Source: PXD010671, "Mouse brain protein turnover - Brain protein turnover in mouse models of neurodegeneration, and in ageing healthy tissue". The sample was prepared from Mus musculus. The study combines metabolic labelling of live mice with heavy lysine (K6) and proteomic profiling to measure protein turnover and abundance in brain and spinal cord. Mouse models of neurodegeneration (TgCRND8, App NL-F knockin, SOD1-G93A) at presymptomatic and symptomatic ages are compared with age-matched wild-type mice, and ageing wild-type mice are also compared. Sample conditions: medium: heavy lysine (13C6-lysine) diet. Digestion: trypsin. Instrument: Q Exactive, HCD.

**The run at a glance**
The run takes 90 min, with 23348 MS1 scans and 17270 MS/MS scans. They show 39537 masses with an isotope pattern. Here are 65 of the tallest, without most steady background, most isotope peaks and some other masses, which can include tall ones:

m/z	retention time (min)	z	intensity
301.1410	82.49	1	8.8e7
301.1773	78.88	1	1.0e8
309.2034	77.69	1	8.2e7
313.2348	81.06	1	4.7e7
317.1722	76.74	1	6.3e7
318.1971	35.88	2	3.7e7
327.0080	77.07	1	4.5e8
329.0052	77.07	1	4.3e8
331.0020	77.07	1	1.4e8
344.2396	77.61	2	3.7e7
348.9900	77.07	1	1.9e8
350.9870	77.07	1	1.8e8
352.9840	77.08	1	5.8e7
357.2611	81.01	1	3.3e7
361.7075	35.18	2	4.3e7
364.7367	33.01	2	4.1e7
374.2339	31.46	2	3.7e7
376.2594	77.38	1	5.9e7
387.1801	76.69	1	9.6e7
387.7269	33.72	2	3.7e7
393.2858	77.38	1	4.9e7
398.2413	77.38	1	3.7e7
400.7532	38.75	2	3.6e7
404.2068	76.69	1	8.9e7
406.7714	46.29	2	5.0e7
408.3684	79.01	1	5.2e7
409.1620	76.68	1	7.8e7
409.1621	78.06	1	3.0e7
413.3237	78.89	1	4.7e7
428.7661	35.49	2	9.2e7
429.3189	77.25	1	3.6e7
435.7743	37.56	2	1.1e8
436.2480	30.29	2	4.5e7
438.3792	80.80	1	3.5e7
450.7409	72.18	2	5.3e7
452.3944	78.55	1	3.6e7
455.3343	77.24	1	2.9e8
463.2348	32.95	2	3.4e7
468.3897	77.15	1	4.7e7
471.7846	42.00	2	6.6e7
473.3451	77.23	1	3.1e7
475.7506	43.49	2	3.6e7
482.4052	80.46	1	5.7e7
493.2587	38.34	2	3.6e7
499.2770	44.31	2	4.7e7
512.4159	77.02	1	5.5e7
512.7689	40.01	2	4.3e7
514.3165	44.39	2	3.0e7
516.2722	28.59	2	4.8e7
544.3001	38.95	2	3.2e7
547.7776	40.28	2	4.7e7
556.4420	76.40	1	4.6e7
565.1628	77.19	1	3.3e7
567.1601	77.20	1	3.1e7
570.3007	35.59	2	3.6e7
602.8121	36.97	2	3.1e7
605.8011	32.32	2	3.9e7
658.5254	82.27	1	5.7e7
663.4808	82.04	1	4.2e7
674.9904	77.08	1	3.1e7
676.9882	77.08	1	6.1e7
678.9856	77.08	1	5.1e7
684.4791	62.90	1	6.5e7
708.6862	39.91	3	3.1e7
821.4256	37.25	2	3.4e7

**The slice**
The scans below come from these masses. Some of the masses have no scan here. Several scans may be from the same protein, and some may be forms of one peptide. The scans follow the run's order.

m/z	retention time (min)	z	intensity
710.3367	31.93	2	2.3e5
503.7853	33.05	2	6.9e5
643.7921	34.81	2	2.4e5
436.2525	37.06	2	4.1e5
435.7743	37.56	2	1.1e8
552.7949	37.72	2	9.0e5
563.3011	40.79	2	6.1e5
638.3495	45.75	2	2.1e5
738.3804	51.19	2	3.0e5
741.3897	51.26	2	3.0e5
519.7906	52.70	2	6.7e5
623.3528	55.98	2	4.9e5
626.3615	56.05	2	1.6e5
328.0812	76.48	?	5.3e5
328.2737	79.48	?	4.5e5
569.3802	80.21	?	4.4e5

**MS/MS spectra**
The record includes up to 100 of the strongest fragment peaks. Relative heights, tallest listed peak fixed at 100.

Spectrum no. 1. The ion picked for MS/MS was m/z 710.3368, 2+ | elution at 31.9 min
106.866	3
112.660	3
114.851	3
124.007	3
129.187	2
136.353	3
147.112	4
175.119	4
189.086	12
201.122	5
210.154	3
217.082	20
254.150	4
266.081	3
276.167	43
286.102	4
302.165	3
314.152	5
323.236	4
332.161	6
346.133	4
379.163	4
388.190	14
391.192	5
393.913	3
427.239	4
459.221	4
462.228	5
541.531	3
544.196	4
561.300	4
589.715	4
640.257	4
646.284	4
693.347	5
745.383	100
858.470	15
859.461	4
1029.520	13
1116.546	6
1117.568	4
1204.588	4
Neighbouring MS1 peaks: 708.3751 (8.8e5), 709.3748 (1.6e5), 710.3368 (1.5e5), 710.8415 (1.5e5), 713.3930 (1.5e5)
Match: SESSGNLPSVADTR (0.99)
Protein: A-kinase anchor protein 1, mitochondrial (Akap1, O08715)
Peak annotations:
175.119  y1 +R
276.167  y2 +T
391.192  y3 +D
462.228  y4 +A
561.300  y5 +V
745.383  y7 +PS
858.470  y8 +L
1029.520  y10 +GN
217.082  b2 +SE
286.102  b3-H2O
544.196  b6-H2O
189.086  a2
346.133  internal-SSGN

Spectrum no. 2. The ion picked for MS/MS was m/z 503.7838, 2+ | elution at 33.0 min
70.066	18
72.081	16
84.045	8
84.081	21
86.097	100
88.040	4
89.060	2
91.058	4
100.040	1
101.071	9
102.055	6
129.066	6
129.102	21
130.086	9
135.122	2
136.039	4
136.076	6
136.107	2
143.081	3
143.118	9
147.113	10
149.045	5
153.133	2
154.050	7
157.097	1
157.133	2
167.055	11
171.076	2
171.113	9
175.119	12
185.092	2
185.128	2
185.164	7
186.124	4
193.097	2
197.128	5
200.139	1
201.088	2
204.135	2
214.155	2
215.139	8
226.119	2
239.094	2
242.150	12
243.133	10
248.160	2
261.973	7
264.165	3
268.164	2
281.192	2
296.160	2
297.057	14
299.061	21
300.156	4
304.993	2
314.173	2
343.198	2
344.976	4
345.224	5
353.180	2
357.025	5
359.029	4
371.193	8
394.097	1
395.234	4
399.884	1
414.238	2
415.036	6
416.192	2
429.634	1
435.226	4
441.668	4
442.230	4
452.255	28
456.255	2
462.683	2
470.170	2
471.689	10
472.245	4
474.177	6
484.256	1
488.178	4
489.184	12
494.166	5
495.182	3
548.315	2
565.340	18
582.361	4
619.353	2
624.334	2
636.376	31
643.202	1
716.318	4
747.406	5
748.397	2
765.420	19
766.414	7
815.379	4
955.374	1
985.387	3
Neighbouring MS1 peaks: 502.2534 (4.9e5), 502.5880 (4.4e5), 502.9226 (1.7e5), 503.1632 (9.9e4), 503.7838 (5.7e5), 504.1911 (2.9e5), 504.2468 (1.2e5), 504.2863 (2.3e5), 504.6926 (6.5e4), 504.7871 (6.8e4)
Match: AGLEAIGNQK(+6) (0.99)
Protein: SPARC-like protein 1 (Sparcl1, P70663)
Peak annotations:
153.133  y1 +K(+6)
281.192  y2 +Q
395.234  y3 +N
452.255  y4 +G
565.340  y5 +I
636.376  y6 +A
765.420  y7 +E
129.066  b2 +AG
242.150  b3 +L
371.193  b4 +E
442.230  b5 +A
135.122  y1-H2O
136.107  y1-NH3
264.165  y2-NH3
435.226  y4-NH3
548.315  y5-NH3
619.353  y6-NH3
747.406  y7-H2O
748.397  y7-NH3
353.180  b4-H2O
101.071  a2
214.155  a3
343.198  a4
414.238  a5
296.160  internal-LEA-H2O
300.156  internal-GLE
314.173  internal-LEA
84.045  immonium E-H2O
86.097  immonium L/I
102.055  immonium E

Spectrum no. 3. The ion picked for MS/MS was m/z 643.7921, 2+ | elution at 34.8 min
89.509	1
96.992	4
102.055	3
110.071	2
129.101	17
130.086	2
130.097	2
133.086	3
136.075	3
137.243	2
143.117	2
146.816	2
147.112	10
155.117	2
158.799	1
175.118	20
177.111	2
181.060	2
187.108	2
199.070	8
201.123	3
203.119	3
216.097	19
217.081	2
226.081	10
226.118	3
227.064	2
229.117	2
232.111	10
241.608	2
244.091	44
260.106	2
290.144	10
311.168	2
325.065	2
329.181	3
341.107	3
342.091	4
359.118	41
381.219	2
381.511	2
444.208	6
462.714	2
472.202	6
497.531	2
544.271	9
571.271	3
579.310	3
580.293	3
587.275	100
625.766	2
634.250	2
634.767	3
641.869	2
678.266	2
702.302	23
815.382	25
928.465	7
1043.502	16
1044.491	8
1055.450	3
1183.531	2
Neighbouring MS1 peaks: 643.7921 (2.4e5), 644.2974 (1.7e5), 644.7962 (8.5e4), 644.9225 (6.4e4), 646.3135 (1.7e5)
Match: NEDIIDPAEDR (0.99)
Protein: Netrin receptor UNC5C (Unc5c, O08747)
Peak annotations:
175.118  y1 +R
290.144  y2 +D
587.275  y5 +PAE
702.302  y6 +D
815.382  y7 +I
928.465  y8 +I
1043.502  y9 +D
244.091  b2 +NE
359.118  b3 +D
472.202  b4 +I
226.081  b2-H2O
227.064  b2-NH3
341.107  b3-H2O
342.091  b3-NH3
216.097  a2
444.208  a4
201.123  internal-DI-CO
229.117  internal-DI
102.055  immonium E

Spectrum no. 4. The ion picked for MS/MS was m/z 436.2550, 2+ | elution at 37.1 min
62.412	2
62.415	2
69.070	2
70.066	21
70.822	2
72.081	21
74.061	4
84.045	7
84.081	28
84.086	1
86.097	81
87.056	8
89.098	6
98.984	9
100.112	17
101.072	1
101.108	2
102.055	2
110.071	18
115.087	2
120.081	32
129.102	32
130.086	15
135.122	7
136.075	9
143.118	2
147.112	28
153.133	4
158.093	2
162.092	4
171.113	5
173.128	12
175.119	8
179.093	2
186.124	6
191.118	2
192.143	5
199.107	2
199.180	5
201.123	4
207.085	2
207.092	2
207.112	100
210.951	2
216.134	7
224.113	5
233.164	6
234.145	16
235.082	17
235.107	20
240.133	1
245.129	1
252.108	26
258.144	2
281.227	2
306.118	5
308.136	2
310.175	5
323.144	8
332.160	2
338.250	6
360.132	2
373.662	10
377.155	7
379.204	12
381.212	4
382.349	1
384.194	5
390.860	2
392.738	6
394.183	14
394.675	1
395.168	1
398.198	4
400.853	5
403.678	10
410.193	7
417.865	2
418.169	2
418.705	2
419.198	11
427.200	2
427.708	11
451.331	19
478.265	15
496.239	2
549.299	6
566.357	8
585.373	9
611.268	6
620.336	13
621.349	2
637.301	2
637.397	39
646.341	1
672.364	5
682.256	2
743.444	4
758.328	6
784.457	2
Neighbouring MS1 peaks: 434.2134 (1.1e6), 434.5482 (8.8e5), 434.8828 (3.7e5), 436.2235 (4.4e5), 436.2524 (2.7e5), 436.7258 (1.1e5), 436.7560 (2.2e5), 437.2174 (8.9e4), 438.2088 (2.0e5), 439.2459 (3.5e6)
Match: SFKAKYK (0.80)
Protein: Zinc finger protein ZIC 3 (Zic3, Q62521), if the peptide is right
Peak annotations:
147.112  y1 +K
310.175  y2 +Y
637.397  y5 +KAK
392.738  y6²⁺ +F
235.107  b2 +SF
129.102  y1-H2O
130.086  y1-NH3
207.112  a2
84.081  immonium K-NH3
101.108  immonium K
120.081  immonium F
136.075  immonium Y
Probably co-isolated: NHAAPFSK, 2+, precursor 436.23. Ions: y2 234.145, b2 252.108, b3 323.144, y3 381.212, b4 394.183, y4 478.265, y5 549.299, y6 620.336

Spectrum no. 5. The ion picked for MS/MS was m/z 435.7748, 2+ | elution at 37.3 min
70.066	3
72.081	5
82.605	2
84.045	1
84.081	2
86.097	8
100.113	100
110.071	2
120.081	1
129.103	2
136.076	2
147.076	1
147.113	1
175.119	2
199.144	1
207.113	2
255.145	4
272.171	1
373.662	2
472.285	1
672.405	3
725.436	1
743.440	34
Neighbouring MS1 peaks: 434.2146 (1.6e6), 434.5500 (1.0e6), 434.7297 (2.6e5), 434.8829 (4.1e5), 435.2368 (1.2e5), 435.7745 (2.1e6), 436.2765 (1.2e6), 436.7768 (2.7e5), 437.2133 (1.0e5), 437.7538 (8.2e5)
Match: none found

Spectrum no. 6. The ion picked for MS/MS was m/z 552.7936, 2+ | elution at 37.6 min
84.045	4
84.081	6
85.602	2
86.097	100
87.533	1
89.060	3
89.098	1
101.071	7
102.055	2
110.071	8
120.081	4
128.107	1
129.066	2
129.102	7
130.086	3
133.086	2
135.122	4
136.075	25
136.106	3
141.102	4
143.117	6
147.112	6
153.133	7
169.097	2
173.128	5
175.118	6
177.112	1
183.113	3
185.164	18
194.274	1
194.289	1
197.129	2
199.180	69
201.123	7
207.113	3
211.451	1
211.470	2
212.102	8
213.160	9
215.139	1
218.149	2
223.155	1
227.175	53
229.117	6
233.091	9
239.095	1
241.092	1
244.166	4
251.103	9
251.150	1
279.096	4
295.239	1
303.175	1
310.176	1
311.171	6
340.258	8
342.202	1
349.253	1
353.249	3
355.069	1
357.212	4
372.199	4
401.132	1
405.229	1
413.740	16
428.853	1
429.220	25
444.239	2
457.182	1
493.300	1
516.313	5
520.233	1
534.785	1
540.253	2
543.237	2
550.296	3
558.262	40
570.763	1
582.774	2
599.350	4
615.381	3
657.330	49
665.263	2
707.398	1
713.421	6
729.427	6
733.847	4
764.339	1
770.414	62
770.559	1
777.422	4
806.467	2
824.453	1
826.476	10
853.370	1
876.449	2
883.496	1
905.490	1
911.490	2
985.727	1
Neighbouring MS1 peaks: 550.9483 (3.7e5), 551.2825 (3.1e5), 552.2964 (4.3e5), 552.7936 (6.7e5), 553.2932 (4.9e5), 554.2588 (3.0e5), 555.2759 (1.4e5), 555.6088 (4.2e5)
Match: YDPNVYSIK(+6) (0.70)
Protein: Integrin alpha-V (Itgav, P43406), if the peptide is right
Peak annotations:
153.133  y1 +K(+6)
353.249  y3 +SI
516.313  y4 +Y
615.381  y5 +V
729.427  y6 +N
826.476  y7 +P
413.740  y7²⁺
279.096  b2 +YD
135.122  y1-H2O
136.106  y1-NH3
405.229  y7-NH3²⁺
251.103  a2
311.171  internal-PNV
86.097  immonium L/I
136.075  immonium Y

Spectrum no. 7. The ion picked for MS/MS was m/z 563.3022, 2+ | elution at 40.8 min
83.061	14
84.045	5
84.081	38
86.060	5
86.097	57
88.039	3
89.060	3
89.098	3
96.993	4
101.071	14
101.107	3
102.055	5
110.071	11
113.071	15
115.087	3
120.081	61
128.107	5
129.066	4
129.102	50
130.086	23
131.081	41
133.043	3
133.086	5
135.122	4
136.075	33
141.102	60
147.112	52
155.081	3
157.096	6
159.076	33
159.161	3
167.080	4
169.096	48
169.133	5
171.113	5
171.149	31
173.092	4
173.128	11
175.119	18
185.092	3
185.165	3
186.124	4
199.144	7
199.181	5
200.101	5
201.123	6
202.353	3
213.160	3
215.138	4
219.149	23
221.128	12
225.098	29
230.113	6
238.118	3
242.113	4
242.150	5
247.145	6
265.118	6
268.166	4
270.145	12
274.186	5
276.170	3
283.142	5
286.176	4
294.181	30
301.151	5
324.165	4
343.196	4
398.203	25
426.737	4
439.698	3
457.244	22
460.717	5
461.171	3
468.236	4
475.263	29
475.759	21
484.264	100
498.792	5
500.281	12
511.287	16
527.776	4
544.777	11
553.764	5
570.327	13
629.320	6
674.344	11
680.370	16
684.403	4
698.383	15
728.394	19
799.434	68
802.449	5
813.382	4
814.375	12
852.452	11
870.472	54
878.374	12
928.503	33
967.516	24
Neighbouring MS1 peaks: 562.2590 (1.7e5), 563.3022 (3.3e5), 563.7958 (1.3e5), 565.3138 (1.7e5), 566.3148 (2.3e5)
Match: ASPATQIYFK (0.99)
Protein: Netrin receptor UNC5C (Unc5c, O08747)
Peak annotations:
147.112  y1 +K
294.181  y2 +F
457.244  y3 +Y
570.327  y4 +I
698.383  y5 +Q
799.434  y6 +T
870.472  y7 +A
967.516  y8 +P
484.264  y8²⁺
527.776  y9²⁺ +S
159.076  b2 +AS
129.102  y1-H2O
130.086  y1-NH3
276.170  y2-H2O
852.452  y7-H2O
426.737  y7-H2O²⁺
475.263  y8-H2O²⁺
475.759  y8-NH3²⁺
238.118  b3-H2O
131.081  a2
141.102  internal-PA-CO
155.081  internal-AT-H2O
157.096  internal-SP-CO
167.080  internal-SP-H2O
169.096  internal-PA
173.092  internal-AT
185.092  internal-SP
230.113  internal-TQ
242.150  internal-QI
270.145  internal-PAT
301.151  internal-ATQ
343.196  internal-TQI
398.203  internal-PATQ
511.287  internal-PATQI
674.344  internal-PATQIY
84.045  immonium Q-NH3
84.081  immonium K-NH3
86.097  immonium L/I
101.071  immonium Q
101.107  immonium K
120.081  immonium F
136.075  immonium Y
Probably co-isolated: VVSLVEPEVR, 2+, precursor 563.82. Ions: y1 175.119, b2 199.144, y2 274.186, b3 286.176, y4 500.281, y5 629.320, y6 728.394, y8 928.503

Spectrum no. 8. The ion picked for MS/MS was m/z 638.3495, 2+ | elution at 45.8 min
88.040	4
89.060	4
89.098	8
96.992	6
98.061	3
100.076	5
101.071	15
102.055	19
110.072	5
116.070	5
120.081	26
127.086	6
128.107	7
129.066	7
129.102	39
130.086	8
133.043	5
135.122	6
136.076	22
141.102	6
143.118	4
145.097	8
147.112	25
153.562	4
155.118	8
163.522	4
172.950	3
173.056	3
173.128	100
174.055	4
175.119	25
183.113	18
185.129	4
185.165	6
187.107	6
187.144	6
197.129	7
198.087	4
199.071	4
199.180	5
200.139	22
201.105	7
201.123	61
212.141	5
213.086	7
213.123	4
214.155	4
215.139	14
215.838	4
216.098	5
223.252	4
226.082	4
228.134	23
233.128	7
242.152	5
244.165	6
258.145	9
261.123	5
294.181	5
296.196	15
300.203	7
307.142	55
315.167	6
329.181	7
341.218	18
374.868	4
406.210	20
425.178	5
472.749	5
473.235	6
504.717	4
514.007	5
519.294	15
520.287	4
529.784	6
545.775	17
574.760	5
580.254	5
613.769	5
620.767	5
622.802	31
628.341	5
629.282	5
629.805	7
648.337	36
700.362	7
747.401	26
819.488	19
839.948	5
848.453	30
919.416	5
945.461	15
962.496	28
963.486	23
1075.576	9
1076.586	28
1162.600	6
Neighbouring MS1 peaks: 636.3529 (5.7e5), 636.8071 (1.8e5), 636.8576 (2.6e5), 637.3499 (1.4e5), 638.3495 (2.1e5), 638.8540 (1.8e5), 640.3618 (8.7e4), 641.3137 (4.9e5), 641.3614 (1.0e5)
Match: LSLNTVELVC(cam)K (0.99)
Protein: Netrin receptor UNC5C (Unc5c, O08747)
Peak annotations:
147.112  y1 +K
307.142  y2 +C(cam)
406.210  y3 +V
519.294  y4 +L
648.337  y5 +E
747.401  y6 +V
848.453  y7 +T
962.496  y8 +N
1075.576  y9 +L
1162.600  y10 +S
201.123  b2 +LS
129.102  y1-H2O
130.086  y1-NH3
945.461  y8-NH3
472.749  y8-H2O²⁺
473.235  y8-NH3²⁺
529.784  y9-NH3²⁺
183.113  b2-H2O
296.196  b3-H2O
173.128  a2
198.087  internal-NT-H2O
200.139  internal-LN-CO
216.098  internal-NT
228.134  internal-LN
315.167  internal-SLN
329.181  internal-LNT
102.055  immonium E
133.043  immonium C(cam)

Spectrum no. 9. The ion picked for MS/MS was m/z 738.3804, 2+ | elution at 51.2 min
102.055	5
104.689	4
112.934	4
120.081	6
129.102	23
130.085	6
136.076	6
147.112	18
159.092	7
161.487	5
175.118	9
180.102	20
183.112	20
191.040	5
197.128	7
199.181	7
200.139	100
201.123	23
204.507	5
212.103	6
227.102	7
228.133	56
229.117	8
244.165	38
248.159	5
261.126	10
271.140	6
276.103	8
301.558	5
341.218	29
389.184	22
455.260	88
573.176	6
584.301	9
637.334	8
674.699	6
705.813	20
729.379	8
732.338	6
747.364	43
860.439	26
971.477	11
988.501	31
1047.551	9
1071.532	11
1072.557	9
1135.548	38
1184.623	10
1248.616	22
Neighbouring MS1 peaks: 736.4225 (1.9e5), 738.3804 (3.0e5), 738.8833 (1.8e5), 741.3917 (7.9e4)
Match: NILM(ox)QLYEPNPK (0.99)
Protein: SPARC-like protein 1 (Sparcl1, P70663)
Peak annotations:
147.112  y1 +K
244.165  y2 +P
455.260  y4 +PN
584.301  y5 +E
747.364  y6 +Y
988.501  y8 +QL
1135.548  y9 +M(ox)
1248.616  y10 +L
228.133  b2 +NI
341.218  b3 +L
129.102  y1-H2O
130.085  y1-NH3
971.477  y8-NH3
1184.623  y10-CH4SO
200.139  a2
729.379  precursor-H2O²⁺
212.103  internal-PN
227.102  internal-EP
261.126  internal-LM(ox)
389.184  internal-LM(ox)Q
102.055  immonium E
136.076  immonium Y

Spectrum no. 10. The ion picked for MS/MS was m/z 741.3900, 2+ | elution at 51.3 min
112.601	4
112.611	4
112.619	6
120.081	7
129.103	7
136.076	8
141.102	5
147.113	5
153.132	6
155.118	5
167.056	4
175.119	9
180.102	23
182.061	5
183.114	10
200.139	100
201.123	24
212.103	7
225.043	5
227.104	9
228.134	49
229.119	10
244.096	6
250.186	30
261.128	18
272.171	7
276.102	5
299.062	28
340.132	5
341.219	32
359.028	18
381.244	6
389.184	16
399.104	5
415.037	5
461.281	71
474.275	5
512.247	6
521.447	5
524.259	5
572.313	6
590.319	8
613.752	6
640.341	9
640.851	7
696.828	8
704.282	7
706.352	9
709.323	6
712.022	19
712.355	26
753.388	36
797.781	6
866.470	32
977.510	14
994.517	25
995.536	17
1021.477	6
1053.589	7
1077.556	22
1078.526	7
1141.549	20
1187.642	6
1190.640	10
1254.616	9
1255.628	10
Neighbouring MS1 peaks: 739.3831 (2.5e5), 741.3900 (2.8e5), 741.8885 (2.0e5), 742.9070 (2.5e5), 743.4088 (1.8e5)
Relative to scan 9, this peptide measures about 6.02 Da heavier. The peaks in common include scan 9's b2 and b3. Moved by the same mass: scan 9's y1 to 153.132, y2 to 250.186, y4 to 461.281, y5 to 590.319, y6 to 753.388.
Match: NILM(ox)QLYEPNPK(+6) (0.99)
Protein: SPARC-like protein 1 (Sparcl1, P70663)
Peak annotations:
153.132  y1 +K(+6)
250.186  y2 +P
461.281  y4 +PN
590.319  y5 +E
753.388  y6 +Y
866.470  y7 +L
994.517  y8 +Q
1141.549  y9 +M(ox)
228.134  b2 +NI
341.219  b3 +L
572.313  y5-H2O
977.510  y8-NH3
200.139  a2
212.103  internal-PN
227.104  internal-EP
261.128  internal-LM(ox)
276.102  internal-M(ox)Q
389.184  internal-LM(ox)Q
136.076  immonium Y

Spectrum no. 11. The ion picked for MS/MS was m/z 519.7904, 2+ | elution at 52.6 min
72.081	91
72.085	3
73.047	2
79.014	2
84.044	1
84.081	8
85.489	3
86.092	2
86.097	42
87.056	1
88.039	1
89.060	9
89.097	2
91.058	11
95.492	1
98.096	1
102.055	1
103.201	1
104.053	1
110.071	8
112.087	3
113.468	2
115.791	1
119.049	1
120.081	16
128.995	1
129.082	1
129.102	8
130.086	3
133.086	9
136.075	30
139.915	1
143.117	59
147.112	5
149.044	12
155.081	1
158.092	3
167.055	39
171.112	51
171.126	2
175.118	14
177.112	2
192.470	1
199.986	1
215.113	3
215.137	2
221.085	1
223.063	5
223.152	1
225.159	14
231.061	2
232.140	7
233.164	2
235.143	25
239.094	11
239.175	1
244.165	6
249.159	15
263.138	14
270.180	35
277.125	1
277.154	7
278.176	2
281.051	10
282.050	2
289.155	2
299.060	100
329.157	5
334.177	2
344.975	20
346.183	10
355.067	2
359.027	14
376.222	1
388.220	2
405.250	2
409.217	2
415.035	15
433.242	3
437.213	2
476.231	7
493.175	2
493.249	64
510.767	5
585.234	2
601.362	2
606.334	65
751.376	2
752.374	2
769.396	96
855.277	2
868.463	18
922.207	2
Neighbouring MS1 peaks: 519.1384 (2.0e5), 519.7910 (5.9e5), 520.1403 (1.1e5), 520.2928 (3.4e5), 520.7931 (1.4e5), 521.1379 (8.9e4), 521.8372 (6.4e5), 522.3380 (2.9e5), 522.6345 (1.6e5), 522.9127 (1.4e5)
Match: GLVYIFNGR (0.99)
Protein: Integrin alpha-V (Itgav, P43406)
Peak annotations:
175.118  y1 +R
232.140  y2 +G
346.183  y3 +N
493.249  y4 +F
606.334  y5 +I
769.396  y6 +Y
868.463  y7 +V
171.112  b2 +GL
270.180  b3 +V
433.242  b4 +Y
158.092  y1-NH3
215.113  y2-NH3
329.157  y3-NH3
752.374  y6-NH3
143.117  a2
405.250  a4
235.143  internal-VY-CO
249.159  internal-YI-CO
263.138  internal-VY
277.154  internal-YI
376.222  internal-LVY
72.081  immonium V
86.097  immonium L/I
87.056  immonium N
112.087  immonium R-NH3
120.081  immonium F
136.075  immonium Y

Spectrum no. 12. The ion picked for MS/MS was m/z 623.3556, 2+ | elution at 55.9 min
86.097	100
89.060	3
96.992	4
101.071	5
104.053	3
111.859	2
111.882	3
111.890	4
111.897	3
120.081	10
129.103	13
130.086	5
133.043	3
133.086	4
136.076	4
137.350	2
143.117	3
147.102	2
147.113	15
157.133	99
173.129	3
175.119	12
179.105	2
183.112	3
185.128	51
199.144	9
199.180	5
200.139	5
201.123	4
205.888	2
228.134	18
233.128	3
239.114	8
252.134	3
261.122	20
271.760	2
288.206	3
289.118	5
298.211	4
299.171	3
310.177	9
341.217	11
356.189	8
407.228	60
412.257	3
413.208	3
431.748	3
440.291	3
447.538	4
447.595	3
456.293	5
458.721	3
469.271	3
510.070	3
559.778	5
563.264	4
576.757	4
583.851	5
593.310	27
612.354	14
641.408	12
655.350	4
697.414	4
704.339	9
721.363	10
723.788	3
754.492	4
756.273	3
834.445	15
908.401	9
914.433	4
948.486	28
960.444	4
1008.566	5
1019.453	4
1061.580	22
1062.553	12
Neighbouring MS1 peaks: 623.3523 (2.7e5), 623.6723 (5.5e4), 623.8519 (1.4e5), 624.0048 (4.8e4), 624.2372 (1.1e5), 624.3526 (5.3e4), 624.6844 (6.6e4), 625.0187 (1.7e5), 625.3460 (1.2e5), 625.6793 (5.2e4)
Match: AILNLQWPYK (0.99)
Protein: Integrin alpha-V (Itgav, P43406)
Peak annotations:
147.113  y1 +K
310.177  y2 +Y
407.228  y3 +P
593.310  y4 +W
721.363  y5 +Q
834.445  y6 +L
948.486  y7 +N
1061.580  y8 +L
185.128  b2 +AI
298.211  b3 +L
412.257  b4 +N
129.103  y1-H2O
130.086  y1-NH3
704.339  y5-NH3
157.133  a2
200.139  internal-LN-CO
228.134  internal-LN
233.128  internal-PY-CO
261.122  internal-PY
341.217  internal-ILN
356.189  internal-NLQ
86.097  immonium L/I
101.071  immonium Q
136.076  immonium Y

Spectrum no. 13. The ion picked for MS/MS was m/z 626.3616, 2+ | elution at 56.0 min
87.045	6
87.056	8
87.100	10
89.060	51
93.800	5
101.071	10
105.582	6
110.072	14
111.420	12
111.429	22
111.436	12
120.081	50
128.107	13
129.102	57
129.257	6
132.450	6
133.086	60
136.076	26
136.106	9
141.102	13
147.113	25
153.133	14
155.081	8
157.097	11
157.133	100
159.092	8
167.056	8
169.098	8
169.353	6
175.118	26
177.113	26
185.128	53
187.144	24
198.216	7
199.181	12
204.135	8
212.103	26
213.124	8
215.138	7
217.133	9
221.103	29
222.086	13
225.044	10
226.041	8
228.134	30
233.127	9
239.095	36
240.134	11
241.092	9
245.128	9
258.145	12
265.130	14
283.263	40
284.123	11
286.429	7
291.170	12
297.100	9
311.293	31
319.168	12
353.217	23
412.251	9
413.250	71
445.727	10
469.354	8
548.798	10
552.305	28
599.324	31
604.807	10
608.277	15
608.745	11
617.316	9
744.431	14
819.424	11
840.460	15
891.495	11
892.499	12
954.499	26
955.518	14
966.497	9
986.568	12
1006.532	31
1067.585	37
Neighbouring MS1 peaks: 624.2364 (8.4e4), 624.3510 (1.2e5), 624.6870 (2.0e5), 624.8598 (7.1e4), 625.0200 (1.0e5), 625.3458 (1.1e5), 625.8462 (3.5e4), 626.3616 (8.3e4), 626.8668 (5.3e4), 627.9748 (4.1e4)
Relative to scan 12, the neutral mass is about 6.01 Da heavier. The peaks in common include that scan's b2 and b4. Moved by the same mass: that scan's y3 to 413.250, y4 to 599.324, y6 to 840.460, y7 to 954.499, y8 to 1067.585.
Match: AILNLQWPYK(+6) (0.99)
Protein: Integrin alpha-V (Itgav, P43406)
Peak annotations:
153.133  y1 +K(+6)
413.250  y3 +PY
599.324  y4 +W
840.460  y6 +LQ
954.499  y7 +N
1067.585  y8 +L
185.128  b2 +AI
412.251  b4 +LN
136.106  y1-NH3
157.133  a2
87.056  immonium N
101.071  immonium Q
136.076  immonium Y
159.092  immonium W

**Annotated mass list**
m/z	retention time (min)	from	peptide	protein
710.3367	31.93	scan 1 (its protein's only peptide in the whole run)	SESSGNLPSVADTR	Akap1 (rests on one peptide)
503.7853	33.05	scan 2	AGLEAIGNQK(+6)	Sparcl1
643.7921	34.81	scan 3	NEDIIDPAEDR	Unc5c
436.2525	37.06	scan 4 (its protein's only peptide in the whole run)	SFKAKYK (uncertain)	Zic3, if the peptide is right (rests on one peptide)
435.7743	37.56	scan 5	no label	-
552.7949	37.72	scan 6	YDPNVYSIK(+6) (uncertain)	Itgav, if the peptide is right
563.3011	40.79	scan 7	ASPATQIYFK	Unc5c
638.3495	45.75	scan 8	LSLNTVELVC(cam)K	Unc5c
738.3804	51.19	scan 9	NILM(ox)QLYEPNPK	Sparcl1
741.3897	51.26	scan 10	NILM(ox)QLYEPNPK(+6)	Sparcl1
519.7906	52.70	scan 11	GLVYIFNGR	Itgav
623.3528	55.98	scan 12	AILNLQWPYK	Itgav
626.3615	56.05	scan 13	AILNLQWPYK(+6)	Itgav
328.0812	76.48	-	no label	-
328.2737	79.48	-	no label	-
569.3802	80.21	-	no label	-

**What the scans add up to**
- Scans 2, 9 and 10: 2 peptides of SPARC-like protein 1 (Sparcl1, P70663). These scans cover residues 299-308 and 519-530 of its 650 residues.
- Scans 3, 7 and 8: 3 peptides of Netrin receptor UNC5C (Unc5c, O08747). These scans cover residues 85-94, 204-214 and 786-796 of its 931 residues.
- Scans 11, 12 and 13: 2 peptides of Integrin alpha-V (Itgav, P43406). These scans cover residues 401-409 and 823-832 of its 1044 residues. Scan 6 may belong here too.